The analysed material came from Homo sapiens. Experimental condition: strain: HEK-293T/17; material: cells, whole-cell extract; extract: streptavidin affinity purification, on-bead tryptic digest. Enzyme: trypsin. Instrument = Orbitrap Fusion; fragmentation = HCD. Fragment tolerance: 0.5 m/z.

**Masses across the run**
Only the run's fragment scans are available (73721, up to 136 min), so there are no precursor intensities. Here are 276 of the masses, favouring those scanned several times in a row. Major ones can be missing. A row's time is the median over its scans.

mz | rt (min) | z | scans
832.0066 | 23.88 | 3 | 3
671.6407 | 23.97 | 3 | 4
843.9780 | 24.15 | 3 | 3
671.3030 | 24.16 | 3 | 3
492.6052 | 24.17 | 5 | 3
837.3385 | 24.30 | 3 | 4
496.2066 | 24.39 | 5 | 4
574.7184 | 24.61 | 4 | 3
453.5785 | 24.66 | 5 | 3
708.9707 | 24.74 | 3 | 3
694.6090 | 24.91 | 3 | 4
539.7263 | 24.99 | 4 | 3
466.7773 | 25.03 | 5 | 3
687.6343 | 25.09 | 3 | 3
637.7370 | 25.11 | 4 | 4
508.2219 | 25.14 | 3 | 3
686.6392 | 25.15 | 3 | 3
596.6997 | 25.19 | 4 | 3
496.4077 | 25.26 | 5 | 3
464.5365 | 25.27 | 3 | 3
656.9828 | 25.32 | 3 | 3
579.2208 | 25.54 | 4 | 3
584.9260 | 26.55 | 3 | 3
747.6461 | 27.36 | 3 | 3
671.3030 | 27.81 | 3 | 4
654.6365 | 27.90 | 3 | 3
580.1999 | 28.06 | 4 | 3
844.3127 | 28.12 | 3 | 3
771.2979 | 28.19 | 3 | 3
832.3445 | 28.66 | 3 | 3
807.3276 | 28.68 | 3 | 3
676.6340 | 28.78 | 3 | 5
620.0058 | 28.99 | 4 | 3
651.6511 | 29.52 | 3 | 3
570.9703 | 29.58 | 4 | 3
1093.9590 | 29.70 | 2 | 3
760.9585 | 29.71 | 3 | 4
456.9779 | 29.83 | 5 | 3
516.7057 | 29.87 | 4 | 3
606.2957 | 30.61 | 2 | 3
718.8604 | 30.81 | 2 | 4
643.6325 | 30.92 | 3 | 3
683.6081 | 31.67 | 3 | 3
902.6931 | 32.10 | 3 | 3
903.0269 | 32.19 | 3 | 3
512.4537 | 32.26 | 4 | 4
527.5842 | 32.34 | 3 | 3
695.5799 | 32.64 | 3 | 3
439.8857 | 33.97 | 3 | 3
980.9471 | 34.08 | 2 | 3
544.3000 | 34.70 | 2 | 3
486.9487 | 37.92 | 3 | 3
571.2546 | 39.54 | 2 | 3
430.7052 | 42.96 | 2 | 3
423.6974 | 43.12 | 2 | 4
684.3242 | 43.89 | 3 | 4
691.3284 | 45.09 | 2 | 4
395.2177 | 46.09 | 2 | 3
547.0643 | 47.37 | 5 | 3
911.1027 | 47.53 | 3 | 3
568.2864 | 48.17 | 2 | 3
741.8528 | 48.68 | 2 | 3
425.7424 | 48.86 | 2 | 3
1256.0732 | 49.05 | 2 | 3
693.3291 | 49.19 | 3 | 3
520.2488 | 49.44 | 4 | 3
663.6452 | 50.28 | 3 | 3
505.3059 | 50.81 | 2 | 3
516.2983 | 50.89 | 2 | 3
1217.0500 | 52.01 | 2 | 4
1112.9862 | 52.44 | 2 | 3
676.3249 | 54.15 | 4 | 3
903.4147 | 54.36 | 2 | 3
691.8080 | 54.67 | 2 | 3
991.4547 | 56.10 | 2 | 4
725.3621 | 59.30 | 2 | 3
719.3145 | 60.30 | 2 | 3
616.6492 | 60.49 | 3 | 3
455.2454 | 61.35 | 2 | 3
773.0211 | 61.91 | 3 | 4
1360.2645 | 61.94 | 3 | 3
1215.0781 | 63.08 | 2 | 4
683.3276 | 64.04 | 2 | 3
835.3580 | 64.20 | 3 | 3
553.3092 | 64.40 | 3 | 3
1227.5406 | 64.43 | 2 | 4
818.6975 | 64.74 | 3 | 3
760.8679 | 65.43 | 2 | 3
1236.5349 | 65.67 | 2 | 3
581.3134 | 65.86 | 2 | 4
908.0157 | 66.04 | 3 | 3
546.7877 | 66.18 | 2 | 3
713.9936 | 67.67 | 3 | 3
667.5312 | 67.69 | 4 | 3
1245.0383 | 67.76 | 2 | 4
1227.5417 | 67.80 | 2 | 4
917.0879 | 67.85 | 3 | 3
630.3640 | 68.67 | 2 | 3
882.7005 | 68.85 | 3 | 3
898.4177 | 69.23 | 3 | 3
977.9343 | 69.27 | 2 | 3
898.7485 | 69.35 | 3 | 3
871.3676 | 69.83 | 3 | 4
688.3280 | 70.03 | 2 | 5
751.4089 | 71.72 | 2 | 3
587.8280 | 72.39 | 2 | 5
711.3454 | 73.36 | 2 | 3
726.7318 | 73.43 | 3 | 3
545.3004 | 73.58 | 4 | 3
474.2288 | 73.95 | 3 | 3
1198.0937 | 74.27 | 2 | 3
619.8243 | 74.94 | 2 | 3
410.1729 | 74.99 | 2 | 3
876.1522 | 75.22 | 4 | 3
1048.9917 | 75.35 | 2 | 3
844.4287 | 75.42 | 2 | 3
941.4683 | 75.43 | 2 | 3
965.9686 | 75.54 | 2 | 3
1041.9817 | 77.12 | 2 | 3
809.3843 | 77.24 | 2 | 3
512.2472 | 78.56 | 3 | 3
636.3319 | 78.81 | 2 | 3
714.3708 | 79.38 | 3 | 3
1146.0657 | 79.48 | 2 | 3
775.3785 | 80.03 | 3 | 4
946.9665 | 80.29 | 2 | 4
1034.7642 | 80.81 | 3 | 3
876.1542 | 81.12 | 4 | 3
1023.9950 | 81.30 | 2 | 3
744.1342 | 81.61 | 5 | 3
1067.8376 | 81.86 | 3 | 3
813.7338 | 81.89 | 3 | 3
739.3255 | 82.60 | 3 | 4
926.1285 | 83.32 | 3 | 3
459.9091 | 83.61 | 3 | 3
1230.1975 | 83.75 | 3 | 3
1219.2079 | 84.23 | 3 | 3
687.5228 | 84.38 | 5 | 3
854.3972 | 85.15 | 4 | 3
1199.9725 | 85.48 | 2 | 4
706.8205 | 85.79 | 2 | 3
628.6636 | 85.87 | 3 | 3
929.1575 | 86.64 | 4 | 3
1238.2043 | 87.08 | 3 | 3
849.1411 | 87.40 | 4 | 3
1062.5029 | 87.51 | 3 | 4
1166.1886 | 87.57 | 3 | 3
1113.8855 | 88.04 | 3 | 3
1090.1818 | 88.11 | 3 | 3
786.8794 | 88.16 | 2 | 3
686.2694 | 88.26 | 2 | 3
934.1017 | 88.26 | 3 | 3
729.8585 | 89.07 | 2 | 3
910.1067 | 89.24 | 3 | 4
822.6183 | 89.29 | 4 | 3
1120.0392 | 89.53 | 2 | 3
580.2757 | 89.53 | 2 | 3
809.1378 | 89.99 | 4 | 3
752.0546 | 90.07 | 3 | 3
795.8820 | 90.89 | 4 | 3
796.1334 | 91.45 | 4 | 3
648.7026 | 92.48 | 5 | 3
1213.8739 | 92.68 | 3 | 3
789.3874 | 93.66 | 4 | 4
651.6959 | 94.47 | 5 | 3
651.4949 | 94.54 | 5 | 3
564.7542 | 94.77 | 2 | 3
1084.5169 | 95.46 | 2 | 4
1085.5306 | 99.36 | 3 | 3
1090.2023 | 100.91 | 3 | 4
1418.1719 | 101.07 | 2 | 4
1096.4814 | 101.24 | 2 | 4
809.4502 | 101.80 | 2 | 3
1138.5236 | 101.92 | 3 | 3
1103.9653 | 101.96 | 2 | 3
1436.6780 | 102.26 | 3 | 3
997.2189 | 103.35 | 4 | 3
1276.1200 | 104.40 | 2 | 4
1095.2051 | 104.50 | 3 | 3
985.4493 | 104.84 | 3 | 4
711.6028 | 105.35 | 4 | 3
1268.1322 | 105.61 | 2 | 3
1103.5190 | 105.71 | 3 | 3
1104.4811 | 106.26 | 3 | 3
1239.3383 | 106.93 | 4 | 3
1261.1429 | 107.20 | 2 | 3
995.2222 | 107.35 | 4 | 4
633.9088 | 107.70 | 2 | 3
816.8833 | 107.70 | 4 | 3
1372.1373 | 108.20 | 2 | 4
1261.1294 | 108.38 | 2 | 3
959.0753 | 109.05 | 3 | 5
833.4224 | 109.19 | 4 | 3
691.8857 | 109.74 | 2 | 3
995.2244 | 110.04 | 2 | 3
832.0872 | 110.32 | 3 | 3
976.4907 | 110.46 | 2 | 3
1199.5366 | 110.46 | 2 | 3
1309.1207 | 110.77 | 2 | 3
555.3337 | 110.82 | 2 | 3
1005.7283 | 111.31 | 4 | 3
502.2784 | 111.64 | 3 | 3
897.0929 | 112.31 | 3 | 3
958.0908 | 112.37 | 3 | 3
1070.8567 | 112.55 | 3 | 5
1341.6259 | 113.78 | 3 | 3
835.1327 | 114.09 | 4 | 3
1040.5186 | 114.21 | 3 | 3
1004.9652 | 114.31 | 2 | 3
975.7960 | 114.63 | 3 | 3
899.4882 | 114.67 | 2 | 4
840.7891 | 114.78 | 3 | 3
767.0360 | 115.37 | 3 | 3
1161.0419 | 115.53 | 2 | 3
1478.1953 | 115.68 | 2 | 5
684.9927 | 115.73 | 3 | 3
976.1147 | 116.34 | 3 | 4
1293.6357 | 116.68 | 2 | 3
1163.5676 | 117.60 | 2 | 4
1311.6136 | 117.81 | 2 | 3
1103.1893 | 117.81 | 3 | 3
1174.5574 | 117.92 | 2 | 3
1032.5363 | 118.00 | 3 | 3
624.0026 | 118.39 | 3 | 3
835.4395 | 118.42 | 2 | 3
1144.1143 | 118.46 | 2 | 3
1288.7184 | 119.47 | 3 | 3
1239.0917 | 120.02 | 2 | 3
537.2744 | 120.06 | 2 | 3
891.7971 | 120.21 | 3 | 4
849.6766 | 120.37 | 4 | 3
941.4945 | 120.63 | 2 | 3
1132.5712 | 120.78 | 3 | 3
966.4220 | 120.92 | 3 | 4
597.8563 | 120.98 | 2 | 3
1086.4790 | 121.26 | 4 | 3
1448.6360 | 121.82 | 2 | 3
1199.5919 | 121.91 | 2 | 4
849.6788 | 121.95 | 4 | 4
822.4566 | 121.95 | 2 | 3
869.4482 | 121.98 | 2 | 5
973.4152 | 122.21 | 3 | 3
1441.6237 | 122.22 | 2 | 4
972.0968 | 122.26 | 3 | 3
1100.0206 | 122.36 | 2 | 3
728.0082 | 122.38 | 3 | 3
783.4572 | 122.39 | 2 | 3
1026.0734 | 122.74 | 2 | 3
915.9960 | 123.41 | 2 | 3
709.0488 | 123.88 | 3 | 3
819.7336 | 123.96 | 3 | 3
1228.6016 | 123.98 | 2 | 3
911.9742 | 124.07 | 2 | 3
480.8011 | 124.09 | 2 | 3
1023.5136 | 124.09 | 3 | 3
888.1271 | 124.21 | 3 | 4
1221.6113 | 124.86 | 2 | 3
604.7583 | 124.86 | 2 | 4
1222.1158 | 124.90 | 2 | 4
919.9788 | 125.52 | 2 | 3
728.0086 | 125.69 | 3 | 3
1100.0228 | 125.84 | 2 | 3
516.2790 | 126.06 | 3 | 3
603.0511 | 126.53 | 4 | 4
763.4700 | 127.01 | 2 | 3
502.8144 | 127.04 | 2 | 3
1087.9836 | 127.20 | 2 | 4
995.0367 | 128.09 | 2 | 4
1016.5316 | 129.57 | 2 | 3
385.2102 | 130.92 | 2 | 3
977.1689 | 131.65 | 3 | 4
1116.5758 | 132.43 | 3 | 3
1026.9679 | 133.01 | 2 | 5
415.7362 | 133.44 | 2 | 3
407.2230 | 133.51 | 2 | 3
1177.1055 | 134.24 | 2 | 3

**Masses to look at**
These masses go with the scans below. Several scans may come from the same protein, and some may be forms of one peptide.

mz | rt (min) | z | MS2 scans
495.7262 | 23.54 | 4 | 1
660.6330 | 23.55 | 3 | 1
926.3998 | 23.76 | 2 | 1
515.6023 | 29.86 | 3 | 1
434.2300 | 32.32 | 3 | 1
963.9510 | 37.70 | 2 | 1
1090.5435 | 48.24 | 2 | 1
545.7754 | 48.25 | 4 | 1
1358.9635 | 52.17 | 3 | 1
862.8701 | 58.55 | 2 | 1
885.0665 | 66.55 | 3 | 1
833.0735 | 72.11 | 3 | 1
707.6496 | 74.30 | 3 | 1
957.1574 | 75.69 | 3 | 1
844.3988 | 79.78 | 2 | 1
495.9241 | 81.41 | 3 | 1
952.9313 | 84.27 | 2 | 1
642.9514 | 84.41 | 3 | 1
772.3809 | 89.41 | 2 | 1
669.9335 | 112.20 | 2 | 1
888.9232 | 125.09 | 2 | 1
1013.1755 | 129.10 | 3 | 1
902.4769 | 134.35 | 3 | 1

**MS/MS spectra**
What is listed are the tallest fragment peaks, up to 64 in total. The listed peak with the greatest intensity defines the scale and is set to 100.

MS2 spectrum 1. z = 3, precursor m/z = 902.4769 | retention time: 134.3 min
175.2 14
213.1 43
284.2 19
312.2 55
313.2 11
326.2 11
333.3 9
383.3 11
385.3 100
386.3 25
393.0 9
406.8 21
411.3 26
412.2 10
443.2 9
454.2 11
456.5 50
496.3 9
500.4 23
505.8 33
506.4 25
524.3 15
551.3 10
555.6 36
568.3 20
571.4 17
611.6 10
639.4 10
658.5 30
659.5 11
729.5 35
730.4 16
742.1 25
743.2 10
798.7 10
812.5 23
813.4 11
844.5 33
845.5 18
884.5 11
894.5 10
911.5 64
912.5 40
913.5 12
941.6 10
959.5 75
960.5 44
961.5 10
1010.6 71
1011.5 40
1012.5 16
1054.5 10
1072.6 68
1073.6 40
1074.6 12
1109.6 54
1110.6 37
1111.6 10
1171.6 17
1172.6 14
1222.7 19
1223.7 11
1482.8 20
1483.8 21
Peaks accounted for: y1+ (175.2), y3+ (385.3), y4+ (500.4), y5+ (571.4), y6+ (658.5), y7+ (729.5), y8+ (844.5), y9+ (959.5), y10+ (1072.6), y11+ (1171.6), y14+ (1482.8), y14++ (742.1), y15++ (798.7), b5+ (454.2), b6+ (568.3), b7++ (333.3), b8+ (812.5), b8++ (406.8), b9+ (911.5), b9++ (456.5), b10+ (1010.6), b10++ (505.8), b11+ (1109.6), b11++ (555.6), b12+ (1222.7), y9-H2O+ (941.6), b6-NH3+ (551.3), b9-NH3+ (894.5), y3+ 13C (386.3), y6+ 13C (659.5), y7+ 13C (730.4), b8+ 13C (813.4), y8+ 13C (845.5), b9+ 13C (912.5), y9+ 13C (960.5), b10+ 13C (1011.5), y10+ 13C (1073.6), b11+ 13C (1110.6), y11+ 13C (1172.6), b12+ 13C (1223.7), y14+ 13C (1483.8)
Possible peptides: {"PAIGDNPFVVVLPDVVIDDASADPLR at M+1": "90%"}

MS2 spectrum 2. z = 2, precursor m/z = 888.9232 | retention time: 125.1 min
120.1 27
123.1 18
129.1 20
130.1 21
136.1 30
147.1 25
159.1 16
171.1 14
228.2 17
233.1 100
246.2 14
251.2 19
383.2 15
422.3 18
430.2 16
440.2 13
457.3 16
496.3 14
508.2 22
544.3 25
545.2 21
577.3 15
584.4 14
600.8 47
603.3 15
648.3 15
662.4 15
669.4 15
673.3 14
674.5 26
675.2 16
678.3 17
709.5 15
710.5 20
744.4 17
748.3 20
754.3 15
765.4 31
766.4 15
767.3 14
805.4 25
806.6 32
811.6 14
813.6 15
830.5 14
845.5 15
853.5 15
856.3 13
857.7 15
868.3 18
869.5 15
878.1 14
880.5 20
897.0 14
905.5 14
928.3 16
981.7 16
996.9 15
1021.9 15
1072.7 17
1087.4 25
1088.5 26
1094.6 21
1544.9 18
Peaks accounted for: y1+ (147.1), y6+ (710.5), y12++ (669.4), b2+ (228.2), b8+ (868.3), y1-H2O+ (129.1), y1-NH3+ (130.1), b4-NH3+ (422.3)
Possible peptides: {"NLNPNDSIVVNSCQMK at M+1": "25%", "KFGYVDFESAEDLEK": "5%", "none of these": "70%"}
Protein: General transcription factor 3C polypeptide 1 (GTF3C1, Q12789), if the peptide is right

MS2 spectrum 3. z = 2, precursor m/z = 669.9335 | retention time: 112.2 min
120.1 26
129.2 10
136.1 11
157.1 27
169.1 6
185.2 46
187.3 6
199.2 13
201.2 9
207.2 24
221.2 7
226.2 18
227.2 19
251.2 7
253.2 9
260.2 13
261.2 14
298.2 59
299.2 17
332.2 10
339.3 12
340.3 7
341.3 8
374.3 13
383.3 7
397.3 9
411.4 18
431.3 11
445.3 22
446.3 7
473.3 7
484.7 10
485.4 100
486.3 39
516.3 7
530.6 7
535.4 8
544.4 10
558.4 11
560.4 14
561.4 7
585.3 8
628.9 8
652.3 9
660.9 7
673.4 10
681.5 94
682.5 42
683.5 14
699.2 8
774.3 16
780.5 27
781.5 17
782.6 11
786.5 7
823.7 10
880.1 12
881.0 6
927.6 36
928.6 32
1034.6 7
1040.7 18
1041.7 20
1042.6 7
Peaks accounted for: -
Possible peptides: unassigned

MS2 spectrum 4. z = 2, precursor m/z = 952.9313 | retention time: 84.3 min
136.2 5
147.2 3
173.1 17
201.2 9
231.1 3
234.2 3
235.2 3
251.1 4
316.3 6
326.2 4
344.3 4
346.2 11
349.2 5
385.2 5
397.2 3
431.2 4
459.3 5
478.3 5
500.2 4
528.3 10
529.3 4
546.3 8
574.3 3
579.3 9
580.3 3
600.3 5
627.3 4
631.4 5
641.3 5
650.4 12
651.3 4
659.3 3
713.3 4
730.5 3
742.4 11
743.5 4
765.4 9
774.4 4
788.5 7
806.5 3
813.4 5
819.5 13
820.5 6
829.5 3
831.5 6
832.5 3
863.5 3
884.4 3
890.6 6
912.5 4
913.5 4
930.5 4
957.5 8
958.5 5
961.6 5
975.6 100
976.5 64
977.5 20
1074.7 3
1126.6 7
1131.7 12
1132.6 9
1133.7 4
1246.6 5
Peaks accounted for: y1+ (147.2), y2+ (234.2), y3+ (349.2), y4+ (478.3), y5+ (579.3), y6+ (650.4), y7+ (765.4), y9+ (975.6), y10+ (1074.7), y11+ (1131.7), y12+ (1246.6), b2+ (201.2), b3+ (316.3), b4+ (431.2), b5+ (546.3), b6+ (659.3), b7+ (774.4), b8+ (831.5), b9+ (930.5), y9-H2O+ (957.5), b5-H2O+ (528.3), b6-H2O+ (641.3), b8-H2O+ (813.4), b9-H2O+ (912.5), a2+ (173.1), a6+ (631.4), b5-H2O+ 13C (529.3), y5+ 13C (580.3), y6+ 13C (651.3), b8+ 13C (832.5), y9+ 13C (976.5), y11+ 13C (1132.6)
Possible peptides: {"SLDDDLDGVPLDATEDSK": "99%"}
Protein: U2 snRNP-associated SURP motif-containing protein (U2SURP, O15042)

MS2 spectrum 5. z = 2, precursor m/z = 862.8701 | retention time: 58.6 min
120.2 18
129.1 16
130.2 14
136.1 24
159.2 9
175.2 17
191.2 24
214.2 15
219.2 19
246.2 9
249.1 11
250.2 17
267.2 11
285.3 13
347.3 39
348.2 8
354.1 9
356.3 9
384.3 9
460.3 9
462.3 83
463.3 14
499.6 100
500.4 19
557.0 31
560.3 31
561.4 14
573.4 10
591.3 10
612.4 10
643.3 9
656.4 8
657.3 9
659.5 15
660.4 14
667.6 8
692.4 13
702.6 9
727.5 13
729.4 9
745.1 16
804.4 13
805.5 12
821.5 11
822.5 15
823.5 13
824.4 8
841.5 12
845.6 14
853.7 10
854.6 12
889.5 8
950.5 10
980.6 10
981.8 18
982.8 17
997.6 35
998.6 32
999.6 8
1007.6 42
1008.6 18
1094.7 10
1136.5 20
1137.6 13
Peaks accounted for: y2+ (250.2), y4+ (462.3), y5+ (591.3), y6+ (692.4), y7+ (821.5), y8+ (950.5), y9+ (1007.6), y10+ (1136.5), b2+ (219.2), b3+ (347.3), b4+ (460.3), y1-H2O+ (129.1), y7-NH3+ (804.4), a2+ (191.2), F immonium (120.2), y4+ 13C (463.3), y9+ 13C (1008.6), y10+ 13C (1137.6)
Possible peptides: {"AFQLEEGEETEPDCK": "90%"}
Protein: Coilin (COIL, P38432)

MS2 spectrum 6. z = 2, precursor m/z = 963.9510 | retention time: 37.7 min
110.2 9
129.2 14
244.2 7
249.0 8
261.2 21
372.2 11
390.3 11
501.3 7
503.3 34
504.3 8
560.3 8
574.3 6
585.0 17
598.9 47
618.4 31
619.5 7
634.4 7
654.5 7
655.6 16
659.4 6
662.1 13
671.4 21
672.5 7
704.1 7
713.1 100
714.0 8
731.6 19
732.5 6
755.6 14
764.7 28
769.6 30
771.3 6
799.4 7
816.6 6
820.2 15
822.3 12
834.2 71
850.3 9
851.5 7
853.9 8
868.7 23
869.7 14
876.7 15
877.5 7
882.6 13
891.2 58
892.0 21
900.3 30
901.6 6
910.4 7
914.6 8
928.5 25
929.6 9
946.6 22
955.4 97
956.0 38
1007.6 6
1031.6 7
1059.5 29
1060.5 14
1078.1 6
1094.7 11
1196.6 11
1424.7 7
Peaks accounted for: y2+ (261.2), y3+ (390.3), y4+ (503.3), y5+ (618.4), y6+ (731.6), y7+ (868.7), y12++ (764.7), y13++ (822.3), y15++ (914.6), b6+ (671.4), b7+ (799.4), b8+ (928.5), b9+ (1059.5), b10+ (1196.6), b10++ (598.9), b11++ (655.6), b12+ (1424.7), b12++ (713.1), b13++ (769.6), b14++ (834.2), b15++ (891.2), y1-H2O+ (129.2), y2-NH3+ (244.2), y12-H2O++ (755.6), b6-NH3+ (654.5), b8-H2O+ (910.4), a9+ (1031.6), a4+ or y3-H2O+ (372.2), p-H2O++ (955.4), H immonium (110.2), y4+ 13C (504.3), y5+ 13C (619.5), b6+ 13C (672.5), y6+ 13C (732.5), y7+ 13C (869.7), b8+ 13C (929.6), b9+ 13C (1060.5)
Possible peptides: {"VANDRDQEMHIDLENK": "99%"}
Protein: Pre-mRNA-splicing factor CWC22 homolog (CWC22, Q9HCG8)

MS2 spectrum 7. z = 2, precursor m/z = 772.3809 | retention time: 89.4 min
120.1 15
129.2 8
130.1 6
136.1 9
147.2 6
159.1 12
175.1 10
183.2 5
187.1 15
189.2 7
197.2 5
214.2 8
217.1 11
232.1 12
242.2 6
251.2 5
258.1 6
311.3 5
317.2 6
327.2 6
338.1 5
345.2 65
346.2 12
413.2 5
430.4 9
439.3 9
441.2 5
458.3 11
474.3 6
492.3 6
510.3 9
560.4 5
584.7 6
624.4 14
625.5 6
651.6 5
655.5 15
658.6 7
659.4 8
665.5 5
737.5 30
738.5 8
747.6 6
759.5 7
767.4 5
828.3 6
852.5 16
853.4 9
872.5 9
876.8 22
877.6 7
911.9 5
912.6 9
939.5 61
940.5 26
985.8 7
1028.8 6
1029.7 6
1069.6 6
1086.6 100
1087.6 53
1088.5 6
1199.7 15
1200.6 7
Peaks accounted for: y1+ (175.1), y2+ (338.1), y3+ (439.3), y4+ (510.3), y5+ (624.4), y6+ (737.5), y7+ (852.5), y8+ (939.5), y9+ (1086.6), y10+ (1199.7), b2+ (217.1), b3+ (345.2), b4+ (458.3), y4-H2O+ (492.3), y9-NH3+ (1069.6), y11-H2O++ (655.5), b3-H2O+ (327.2), b4-NH3+ (441.2), a2+ (189.2), a3+ (317.2), a4+ (430.4), F immonium (120.1), Y immonium (136.1), y5+ 13C (625.5), y6+ 13C (738.5), y7+ 13C (853.4), y8+ 13C (940.5), y9+ 13C (1087.6), y10+ 13C (1200.6)
Possible peptides: {"LCQIFSDLNATYR": "90%"}
Protein: U2 snRNP-associated SURP motif-containing protein (U2SURP, O15042)

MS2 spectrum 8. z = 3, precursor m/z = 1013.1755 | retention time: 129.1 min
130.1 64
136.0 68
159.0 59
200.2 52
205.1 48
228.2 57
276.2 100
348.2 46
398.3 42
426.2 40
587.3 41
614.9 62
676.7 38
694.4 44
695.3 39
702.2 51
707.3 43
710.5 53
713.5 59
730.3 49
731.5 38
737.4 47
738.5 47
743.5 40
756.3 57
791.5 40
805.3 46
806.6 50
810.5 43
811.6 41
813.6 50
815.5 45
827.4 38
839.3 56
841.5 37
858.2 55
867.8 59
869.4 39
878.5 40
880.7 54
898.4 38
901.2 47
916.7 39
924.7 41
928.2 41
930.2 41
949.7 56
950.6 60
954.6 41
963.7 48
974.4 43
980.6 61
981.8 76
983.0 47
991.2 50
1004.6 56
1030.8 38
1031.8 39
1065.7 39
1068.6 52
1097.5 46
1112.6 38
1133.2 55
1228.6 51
Peaks accounted for: -
Possible peptides: no confident match

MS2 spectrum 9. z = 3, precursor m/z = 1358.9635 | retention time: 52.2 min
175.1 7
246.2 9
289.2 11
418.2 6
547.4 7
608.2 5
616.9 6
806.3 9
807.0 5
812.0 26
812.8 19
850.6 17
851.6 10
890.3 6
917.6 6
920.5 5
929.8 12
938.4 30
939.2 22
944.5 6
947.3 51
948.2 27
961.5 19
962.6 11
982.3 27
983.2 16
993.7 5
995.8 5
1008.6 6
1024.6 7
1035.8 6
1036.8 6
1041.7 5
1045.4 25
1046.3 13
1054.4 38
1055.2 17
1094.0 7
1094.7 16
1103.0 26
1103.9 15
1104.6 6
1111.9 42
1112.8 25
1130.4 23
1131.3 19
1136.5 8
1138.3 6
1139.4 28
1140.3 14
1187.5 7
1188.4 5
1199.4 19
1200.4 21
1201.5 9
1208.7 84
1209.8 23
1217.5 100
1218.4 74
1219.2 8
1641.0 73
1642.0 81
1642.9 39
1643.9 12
Peaks accounted for: -
Possible peptides: unidentified

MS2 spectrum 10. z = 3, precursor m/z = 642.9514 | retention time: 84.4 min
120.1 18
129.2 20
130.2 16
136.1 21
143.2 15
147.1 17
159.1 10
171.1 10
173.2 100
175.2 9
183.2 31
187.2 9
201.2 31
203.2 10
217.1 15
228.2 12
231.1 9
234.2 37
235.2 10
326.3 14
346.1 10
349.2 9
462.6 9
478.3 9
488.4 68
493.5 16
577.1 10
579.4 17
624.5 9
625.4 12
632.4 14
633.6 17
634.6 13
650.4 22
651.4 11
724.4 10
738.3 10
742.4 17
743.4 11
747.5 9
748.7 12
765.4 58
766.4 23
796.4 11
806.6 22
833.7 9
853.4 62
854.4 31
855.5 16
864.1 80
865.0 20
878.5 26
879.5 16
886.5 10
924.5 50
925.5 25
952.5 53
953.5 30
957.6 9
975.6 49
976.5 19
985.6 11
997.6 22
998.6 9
Relative to scan 4, the neutral mass is about 21.98 Da heavier. Recurring here: scan 4's y1+, y2+, y3+, y4+, y5+, y6+, y7+ and y9+. Shifted by that mass: that scan's b7+ to 796.4, b8+ to 853.4, b9+ to 952.5.
Peaks accounted for: y1+ (147.1), y2+ (234.2), y3+ (349.2), y3++ (175.2), y4+ (478.3), y5+ (579.4), y6+ (650.4), y7+ (765.4), y8+ (878.5), y9+ (975.6), y9++ (488.4), y15++ (806.6), y16++ (864.1), b2+ (201.2), b7+ (796.4), b8+ (853.4), b9+ (952.5), y1-H2O+ (129.2), y6-H2O+ (632.4), b2-H2O+ (183.2), a2+ (173.2), y6+ 13C (651.4), y7+ 13C (766.4), b8+ 13C (854.4), y8+ 13C (879.5), b9+ 13C (953.5), y9+ 13C (976.5)
Possible peptides: {"SLDDDLDGVPLDATEDSK plus a sodium ion in place of a proton (+21.982 Da), site not determined": "90%"}
Protein: U2 snRNP-associated SURP motif-containing protein (U2SURP, O15042)

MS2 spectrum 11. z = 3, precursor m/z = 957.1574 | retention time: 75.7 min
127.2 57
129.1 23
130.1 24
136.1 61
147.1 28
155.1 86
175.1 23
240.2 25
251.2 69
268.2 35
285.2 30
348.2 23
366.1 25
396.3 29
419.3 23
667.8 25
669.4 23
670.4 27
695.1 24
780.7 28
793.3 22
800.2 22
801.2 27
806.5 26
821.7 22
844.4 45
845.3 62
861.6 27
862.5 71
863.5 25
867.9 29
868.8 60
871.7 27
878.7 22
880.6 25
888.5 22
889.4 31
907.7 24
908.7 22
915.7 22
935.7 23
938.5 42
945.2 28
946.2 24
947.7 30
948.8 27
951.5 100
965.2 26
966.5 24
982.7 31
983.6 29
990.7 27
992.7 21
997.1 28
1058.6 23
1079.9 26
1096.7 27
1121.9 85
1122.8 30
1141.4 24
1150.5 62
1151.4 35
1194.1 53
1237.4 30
Peaks accounted for: y1+ (147.1), y7+ (888.5), y9+ (1141.4), y13++ (844.4), y15++ (966.5), y18++ (1121.9), y19++ (1150.5), y20++ (1194.1), b2+ (155.1), b3+ (268.2), b4+ (396.3), b10+ (938.5), y1-H2O+ (129.1), y1-NH3+ (130.1), b18-H2O++ (982.7), a2+ (127.2), a3+ (240.2), p-H2O+++ (951.5), Y immonium (136.1)
Possible peptides: {"GPIQSSGPTIQ[Deamidated]DYLNRPRPTWEEVK": "40%", "GPIQSSGPTIQDYLN[Deamidated]RPRPTWEEVK": "35%", "none of these": "25%"}
The peaks do not settle the modification site.
Protein: Protein FAM133B (FAM133B, Q5BKY9), if the peptide is right

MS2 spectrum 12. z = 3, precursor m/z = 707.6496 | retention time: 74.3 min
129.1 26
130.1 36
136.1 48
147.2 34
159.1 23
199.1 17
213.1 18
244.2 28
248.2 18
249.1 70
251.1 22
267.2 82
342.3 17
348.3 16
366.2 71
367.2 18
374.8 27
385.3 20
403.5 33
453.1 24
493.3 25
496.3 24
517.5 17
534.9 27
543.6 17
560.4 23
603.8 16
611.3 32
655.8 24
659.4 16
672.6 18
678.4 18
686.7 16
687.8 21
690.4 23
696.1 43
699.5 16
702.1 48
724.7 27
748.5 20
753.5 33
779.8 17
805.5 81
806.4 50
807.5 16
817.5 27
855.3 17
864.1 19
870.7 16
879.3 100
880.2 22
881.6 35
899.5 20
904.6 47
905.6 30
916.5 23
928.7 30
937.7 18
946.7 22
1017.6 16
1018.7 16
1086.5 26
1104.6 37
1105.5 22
Peaks accounted for: y3+ (403.5), y6+ (678.4), y8+ (904.6), y3-H2O+ (385.3), b17-H2O++ (916.5), y8++ or b8++ (453.1), b9+ or y9+ (1017.6), y10+ or b10+ (1104.6), p-H2O+++ (702.1), y8+ 13C (905.6)
Possible peptides: {"ESENSIEDISLPECTAMPR": "90%"}
Protein: Transmembrane protein 225 (TMEM225, Q6GV28)

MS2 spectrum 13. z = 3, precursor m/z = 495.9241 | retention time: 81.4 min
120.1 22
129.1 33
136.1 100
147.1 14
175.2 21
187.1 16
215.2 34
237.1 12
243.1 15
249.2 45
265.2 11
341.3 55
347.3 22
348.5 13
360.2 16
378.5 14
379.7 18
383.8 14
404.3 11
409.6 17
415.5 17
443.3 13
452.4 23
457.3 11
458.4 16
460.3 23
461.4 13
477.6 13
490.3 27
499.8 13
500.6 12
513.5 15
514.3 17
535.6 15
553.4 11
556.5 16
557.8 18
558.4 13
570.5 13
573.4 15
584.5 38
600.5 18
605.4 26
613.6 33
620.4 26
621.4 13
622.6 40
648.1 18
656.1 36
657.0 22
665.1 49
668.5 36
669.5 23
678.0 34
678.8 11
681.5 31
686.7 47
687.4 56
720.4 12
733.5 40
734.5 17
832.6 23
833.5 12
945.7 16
Peaks accounted for: y1+ (175.2), y3+ (347.3), y9++ (557.8), b8++ (513.5), b9++ (570.5), F immonium (120.1)
Possible peptides: {"ENKQQHIFNTAR": "95%"}
Protein: WD repeat-containing protein 62 (WDR62, O43379)

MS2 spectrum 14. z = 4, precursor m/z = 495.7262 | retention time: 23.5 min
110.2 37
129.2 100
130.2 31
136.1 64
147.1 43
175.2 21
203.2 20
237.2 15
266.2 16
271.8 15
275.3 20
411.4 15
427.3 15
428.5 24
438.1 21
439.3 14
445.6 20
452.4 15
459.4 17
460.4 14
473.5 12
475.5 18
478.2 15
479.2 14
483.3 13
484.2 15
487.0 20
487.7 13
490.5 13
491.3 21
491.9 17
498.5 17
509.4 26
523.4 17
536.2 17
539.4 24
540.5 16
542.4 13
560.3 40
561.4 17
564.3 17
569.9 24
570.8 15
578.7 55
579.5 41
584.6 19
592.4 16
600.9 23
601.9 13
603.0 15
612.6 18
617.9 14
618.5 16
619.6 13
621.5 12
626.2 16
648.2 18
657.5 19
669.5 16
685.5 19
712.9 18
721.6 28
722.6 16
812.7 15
Peaks accounted for: y2+ (275.3), y4+ (509.4), y6+ (669.5), y10++ (600.9), y13++ (721.6), b2+ (175.2), b4+ (411.4), b5+ (539.4), b9++ (459.4), y1-H2O+ (129.2), y1+ or a2+ (147.1), H immonium (110.2), Y immonium (136.1)
Possible peptides: {"SSVHQPGSHYCQGCAYKK": "90%"}
Protein: Cysteine-rich PDZ-binding protein (CRIPT, Q9P021)

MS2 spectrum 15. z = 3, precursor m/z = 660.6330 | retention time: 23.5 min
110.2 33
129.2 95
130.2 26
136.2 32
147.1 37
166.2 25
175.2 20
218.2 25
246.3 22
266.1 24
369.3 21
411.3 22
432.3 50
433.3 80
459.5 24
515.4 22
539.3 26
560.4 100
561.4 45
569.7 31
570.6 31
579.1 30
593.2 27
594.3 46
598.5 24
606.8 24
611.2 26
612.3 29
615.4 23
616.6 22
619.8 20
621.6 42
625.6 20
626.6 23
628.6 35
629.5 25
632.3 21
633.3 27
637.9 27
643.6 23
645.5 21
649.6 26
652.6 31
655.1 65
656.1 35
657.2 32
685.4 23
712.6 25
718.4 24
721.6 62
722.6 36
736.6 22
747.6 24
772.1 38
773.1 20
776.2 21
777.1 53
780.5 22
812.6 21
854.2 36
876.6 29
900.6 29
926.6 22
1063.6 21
Same neutral mass as scan 14, in a different charge state and at about the same time. Recurring here: that scan's b2+, b4+, b5+, b9++ and y13++.
Peaks accounted for: y1+ (147.1), y5+ (612.3), y8+ (900.6), y9+ (1063.6), y13++ (721.6), y15++ (854.2), b2+ (175.2), b4+ (411.3), b5+ (539.3), b8+ (780.5), b9++ (459.5), b14++ (736.6), b15++ (772.1), y1-H2O+ (129.2), y5-H2O+ (594.3), H immonium (110.2), Y immonium (136.2)
Possible peptides: {"SSVHQPGSHYCQGCAYKK": "90%"}
Protein: Cysteine-rich PDZ-binding protein (CRIPT, Q9P021)

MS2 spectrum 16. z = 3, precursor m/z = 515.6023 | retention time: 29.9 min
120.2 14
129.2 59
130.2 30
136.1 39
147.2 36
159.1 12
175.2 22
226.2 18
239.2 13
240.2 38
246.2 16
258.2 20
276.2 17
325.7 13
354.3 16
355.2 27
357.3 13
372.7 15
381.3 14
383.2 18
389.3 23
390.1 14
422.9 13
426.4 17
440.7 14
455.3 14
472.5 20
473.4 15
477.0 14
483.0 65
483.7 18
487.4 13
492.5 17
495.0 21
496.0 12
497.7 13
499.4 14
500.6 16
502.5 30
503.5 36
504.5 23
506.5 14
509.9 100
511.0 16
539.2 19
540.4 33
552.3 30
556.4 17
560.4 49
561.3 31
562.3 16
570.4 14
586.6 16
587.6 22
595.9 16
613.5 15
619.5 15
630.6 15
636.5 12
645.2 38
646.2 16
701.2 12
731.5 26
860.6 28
Peaks accounted for: y1+ (147.2), y2+ (276.2), y3+ (389.3), y4+ (502.5), y5+ (630.6), y6+ (731.5), y7+ (860.6), y8++ (495.0), y10++ (587.6), y11++ (645.2), y1-H2O+ (129.2), y2-H2O+ (258.2), y5-NH3+ (613.5), b2-H2O+ (239.2), b2-NH3+ (240.2), b3-NH3+ (355.2), p-H2O+++ (509.9)
Possible peptides: {"QQDANKETQLLEK": "99%"}
Protein: MAP7 domain-containing protein 3 (MAP7D3, Q8IWC1)

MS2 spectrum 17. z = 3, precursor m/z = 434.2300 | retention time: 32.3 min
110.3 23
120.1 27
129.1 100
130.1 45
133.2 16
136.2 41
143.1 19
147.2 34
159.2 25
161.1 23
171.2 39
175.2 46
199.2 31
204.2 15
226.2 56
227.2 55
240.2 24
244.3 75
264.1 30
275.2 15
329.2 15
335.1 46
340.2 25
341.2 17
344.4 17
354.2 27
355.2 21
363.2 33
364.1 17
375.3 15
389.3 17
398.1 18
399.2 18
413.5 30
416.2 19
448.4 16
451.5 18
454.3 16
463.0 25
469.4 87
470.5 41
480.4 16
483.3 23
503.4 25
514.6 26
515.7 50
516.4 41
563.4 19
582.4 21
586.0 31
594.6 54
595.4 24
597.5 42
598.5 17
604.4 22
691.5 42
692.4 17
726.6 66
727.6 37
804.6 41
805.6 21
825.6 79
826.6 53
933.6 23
Peaks accounted for: y1+ (147.2), y2+ (244.3), y4+ (469.4), y5+ (597.5), y6+ (726.6), y7+ (825.6), y7++ (413.5), y8++ (463.0), y9++ (514.6), y11++ (594.6), b2+ (171.2), y2-H2O+ (226.2), a2+ (143.1), y5+ 13C (598.5), y6+ 13C (727.6), y7+ 13C (826.6)
Possible peptides: {"LGCCVVEKPQPK": "90%"}
Protein: CDC42 small effector protein 1 (CDC42SE1, Q9NRR8)

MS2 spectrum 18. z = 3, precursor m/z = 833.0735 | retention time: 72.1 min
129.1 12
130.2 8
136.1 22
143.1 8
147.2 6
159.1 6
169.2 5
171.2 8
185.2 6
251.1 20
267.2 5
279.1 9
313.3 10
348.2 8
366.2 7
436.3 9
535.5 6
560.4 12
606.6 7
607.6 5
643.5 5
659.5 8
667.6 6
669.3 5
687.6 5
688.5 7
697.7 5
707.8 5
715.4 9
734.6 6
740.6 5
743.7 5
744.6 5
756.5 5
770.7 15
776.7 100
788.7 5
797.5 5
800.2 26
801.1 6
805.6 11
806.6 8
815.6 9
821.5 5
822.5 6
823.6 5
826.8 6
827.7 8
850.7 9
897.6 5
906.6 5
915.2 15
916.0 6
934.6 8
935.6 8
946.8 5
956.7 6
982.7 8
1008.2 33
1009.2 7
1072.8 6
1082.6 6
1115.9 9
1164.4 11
Peaks accounted for: y1+ (147.2), y4+ (436.3), y5+ (535.5), y6+ (606.6), y7+ (734.6), y8+ (805.6), y9+ (934.6), y12++ (643.5), y16++ (850.7), y17++ (915.2), y18++ (1008.2), y19+++ (715.4), y20++ (1115.9), y21++ (1164.4), y21+++ (776.7), y22+++ (800.2), b2+ (171.2), b6+ (669.3), b17++ (946.8), y1-H2O+ (129.1), a2+ (143.1), W immonium (159.1)
Possible peptides: {"VAPSKWEAVDESELEAQAVTTSK plus a sodium ion in place of a proton (+21.982 Da), site not determined": "90%"}
Protein: U2 snRNP-associated SURP motif-containing protein (U2SURP, O15042)

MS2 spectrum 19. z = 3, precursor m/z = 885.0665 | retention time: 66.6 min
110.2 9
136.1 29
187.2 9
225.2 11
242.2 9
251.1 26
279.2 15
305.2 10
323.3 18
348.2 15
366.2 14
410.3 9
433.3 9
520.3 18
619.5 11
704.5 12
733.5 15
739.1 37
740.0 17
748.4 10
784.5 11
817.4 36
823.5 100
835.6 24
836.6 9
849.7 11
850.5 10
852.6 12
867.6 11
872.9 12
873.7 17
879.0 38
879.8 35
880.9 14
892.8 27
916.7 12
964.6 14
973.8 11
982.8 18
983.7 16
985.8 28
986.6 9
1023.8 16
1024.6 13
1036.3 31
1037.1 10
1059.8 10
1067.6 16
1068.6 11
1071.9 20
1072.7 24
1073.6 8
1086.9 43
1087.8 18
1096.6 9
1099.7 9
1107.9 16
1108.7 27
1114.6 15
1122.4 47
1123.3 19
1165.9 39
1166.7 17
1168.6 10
Peaks accounted for: y4+ (433.3), y5+ (520.3), y6+ (619.5), y7+ (748.4), y8+ (835.6), y9+ (964.6), y10+ (1067.6), y11+ (1168.6), y18++ (985.8), b2+ (187.2), b12+ (1114.6), b9+ or b16-H2O++ (784.5), p-H2O+++ (879.0), H immonium (110.2), y8+ 13C (836.6), y10+ 13C (1068.6)
Possible peptides: {"VSGGSTHGTWGSLQETCESEVSGTQK at M+1": "90%"}
Protein: Trinucleotide repeat-containing gene 6A protein (TNRC6A, Q8NDV7)

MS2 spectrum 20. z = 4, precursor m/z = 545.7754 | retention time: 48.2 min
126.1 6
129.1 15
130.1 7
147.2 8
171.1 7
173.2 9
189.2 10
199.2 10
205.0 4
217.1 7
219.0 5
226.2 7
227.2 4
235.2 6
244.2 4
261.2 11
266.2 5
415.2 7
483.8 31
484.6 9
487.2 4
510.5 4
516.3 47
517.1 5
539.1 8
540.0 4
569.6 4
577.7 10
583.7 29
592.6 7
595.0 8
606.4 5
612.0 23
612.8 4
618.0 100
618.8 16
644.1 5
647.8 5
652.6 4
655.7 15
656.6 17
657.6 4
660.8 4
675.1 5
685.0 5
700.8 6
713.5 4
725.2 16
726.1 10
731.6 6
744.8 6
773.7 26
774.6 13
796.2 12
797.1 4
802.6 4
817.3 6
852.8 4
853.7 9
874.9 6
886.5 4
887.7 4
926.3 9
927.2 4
Peaks accounted for: y1+ (147.2), y2+ (261.2), y6+ (713.5), y10++ (592.6), y12++ (725.2), y12+++ (483.8), y13++ (773.7), y13+++ (516.3), y16++ (926.3), y16+++ (618.0), b2+ (217.1), b11++ (612.8), y1-H2O+ (129.1), b2-H2O+ (199.2), b4-H2O+ (415.2), a2+ (189.2), y11++ or b12++ (656.6)
Possible peptides: {"ESLCDSPHQNLSRPLLENK": "90%"}
Protein: U2 snRNP-associated SURP motif-containing protein (U2SURP, O15042)

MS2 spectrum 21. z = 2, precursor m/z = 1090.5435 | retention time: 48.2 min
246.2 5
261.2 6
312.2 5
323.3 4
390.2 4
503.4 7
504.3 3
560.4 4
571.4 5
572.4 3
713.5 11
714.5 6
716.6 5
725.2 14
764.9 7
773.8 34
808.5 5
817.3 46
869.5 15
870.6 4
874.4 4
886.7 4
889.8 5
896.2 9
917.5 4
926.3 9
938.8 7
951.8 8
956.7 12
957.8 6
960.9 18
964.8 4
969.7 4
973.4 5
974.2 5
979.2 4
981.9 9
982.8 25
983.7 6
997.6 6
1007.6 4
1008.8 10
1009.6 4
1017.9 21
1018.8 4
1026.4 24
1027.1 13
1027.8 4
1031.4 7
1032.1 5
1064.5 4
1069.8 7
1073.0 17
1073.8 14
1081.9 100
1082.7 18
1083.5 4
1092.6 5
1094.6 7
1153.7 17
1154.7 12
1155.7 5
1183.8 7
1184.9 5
The same neutral mass as scan 20, in a different charge state and at about the same time. Shared peaks include that scan's y2+, y6+, y12++, y13++ and y16++.
Peaks accounted for: y2+ (261.2), y3+ (390.2), y4+ (503.4), y6+ (713.5), y8+ (956.7), y9+ (1069.8), y10+ (1183.8), y12++ (725.2), y13++ (773.8), y14++ (817.3), y16++ (926.3), y17++ (982.8), y18++ (1026.4), b9+ (997.6), b16++ (896.2), b17++ (960.9), y8-H2O+ (938.8), b3-H2O+ (312.2), b10-NH3+ (1094.6), b8+ or y7+ (869.5), p-H2O++ (1081.9), y8+ 13C (957.8), y10+ 13C (1184.9)
Possible peptides: {"ESLCDSPHQNLSRPLLENK": "90%"}
Protein: U2 snRNP-associated SURP motif-containing protein (U2SURP, O15042)

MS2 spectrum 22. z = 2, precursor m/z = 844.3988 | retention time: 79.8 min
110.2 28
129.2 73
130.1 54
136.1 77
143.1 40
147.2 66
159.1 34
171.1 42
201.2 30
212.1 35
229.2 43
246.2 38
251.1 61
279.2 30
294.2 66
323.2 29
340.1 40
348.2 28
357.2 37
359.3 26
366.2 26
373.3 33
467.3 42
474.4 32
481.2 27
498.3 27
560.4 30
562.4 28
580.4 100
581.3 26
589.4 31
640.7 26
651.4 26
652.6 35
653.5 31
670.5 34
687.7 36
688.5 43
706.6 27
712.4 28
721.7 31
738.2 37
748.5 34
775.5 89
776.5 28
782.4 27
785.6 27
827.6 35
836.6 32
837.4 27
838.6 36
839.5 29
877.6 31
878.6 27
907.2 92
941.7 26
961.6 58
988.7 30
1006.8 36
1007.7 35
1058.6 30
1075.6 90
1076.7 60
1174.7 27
Peaks accounted for: -
Possible peptides: unknown

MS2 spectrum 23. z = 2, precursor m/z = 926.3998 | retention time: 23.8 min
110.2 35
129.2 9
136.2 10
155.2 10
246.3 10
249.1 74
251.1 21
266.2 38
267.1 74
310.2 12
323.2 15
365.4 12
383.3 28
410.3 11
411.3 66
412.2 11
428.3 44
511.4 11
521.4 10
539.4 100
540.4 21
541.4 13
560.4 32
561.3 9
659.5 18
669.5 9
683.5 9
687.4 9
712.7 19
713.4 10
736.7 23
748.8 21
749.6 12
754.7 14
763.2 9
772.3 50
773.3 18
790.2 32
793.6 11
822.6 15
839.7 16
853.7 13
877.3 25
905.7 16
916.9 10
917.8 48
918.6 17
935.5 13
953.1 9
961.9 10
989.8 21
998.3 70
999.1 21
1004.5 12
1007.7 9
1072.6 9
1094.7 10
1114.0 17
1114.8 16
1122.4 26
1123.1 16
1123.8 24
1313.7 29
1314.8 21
Compared with scan 15, the neutral mass is about 128.09 Da lighter. Shared peaks include that scan's b4+ and b5+. Shifted by that mass, divided by the ion's charge: that scan's y8+ to 772.3 (y7+ here), y9+ to 935.5 (y8+ here), y15++ to 790.2 (y14++ here).
Peaks accounted for: y2+ (310.2), y6+ (669.5), y7+ (772.3), y8+ (935.5), y9+ (1072.6), y12+ (1313.7), y14++ (790.2), y15++ (839.7), b4+ (411.3), b5+ (539.4), y1-H2O+ (129.2), b5-H2O+ (521.4), a3+ (246.3), a4+ (383.3), a5+ (511.4), p-H2O++ (917.8), H immonium (110.2), Y immonium (136.2), b4+ 13C (412.2), b5+ 13C (540.4), y7+ 13C (773.3), y12+ 13C (1314.8)
Possible peptides: {"SSVHQPGSHYCQGCAYK": "90%"}
Protein: Cysteine-rich PDZ-binding protein (CRIPT, Q9P021)

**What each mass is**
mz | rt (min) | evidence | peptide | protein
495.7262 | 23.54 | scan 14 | SSVHQPGSHYCQGCAYKK | CRIPT
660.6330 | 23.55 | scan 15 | SSVHQPGSHYCQGCAYKK | CRIPT
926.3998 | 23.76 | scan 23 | SSVHQPGSHYCQGCAYK | CRIPT
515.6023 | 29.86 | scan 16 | QQDANKETQLLEK | MAP7D3
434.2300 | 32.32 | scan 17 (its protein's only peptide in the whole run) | LGCCVVEKPQPK | CDC42SE1 (rests on one peptide)
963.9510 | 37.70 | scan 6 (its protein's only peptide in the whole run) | VANDRDQEMHIDLENK | CWC22 (rests on one peptide)
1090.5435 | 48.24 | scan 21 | ESLCDSPHQNLSRPLLENK | U2SURP
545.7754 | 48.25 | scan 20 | ESLCDSPHQNLSRPLLENK | U2SURP
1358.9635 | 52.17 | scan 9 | unlabelled | -
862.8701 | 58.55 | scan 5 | AFQLEEGEETEPDCK | COIL
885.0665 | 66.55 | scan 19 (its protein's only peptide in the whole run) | VSGGSTHGTWGSLQETCESEVSGTQK at M+1 | TNRC6A (rests on one peptide)
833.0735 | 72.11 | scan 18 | VAPSKWEAVDESELEAQAVTTSK, carrying a sodium ion in place of a proton (+21.982 Da) at an undetermined site | U2SURP
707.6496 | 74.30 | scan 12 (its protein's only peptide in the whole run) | ESENSIEDISLPECTAMPR | TMEM225 (rests on one peptide)
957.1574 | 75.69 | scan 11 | GPIQSSGPTIQ[Deamidated]DYLNRPRPTWEEVK (only a guess) | FAM133B, if the peptide is right
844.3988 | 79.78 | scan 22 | unlabelled | -
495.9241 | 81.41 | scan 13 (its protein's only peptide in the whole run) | ENKQQHIFNTAR | WDR62 (rests on one peptide)
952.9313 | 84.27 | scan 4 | SLDDDLDGVPLDATEDSK | U2SURP
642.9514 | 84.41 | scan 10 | SLDDDLDGVPLDATEDSK and a sodium ion in place of a proton (+21.982 Da), position not fixed by the fragments | U2SURP
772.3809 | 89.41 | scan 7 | LCQIFSDLNATYR | U2SURP
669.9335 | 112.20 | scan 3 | unlabelled | -
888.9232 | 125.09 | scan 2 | NLNPNDSIVVNSCQMK at M+1 (only a guess) | GTF3C1, if the peptide is right
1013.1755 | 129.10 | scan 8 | unlabelled | -
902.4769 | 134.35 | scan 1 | PAIGDNPFVVVLPDVVIDDASADPLR at M+1 | -

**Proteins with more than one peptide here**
- Scans 4, 7, 10, 18, 20 and 21: 4 peptides of U2 snRNP-associated SURP motif-containing protein (U2SURP, O15042). These scans cover residues 62-80, 623-635, 731-748 and 756-778 of its 1029 residues.
- Scans 14, 15 and 23: 2 peptides of Cysteine-rich PDZ-binding protein (CRIPT, Q9P021). These scans cover residues 63-80 of its 101 residues.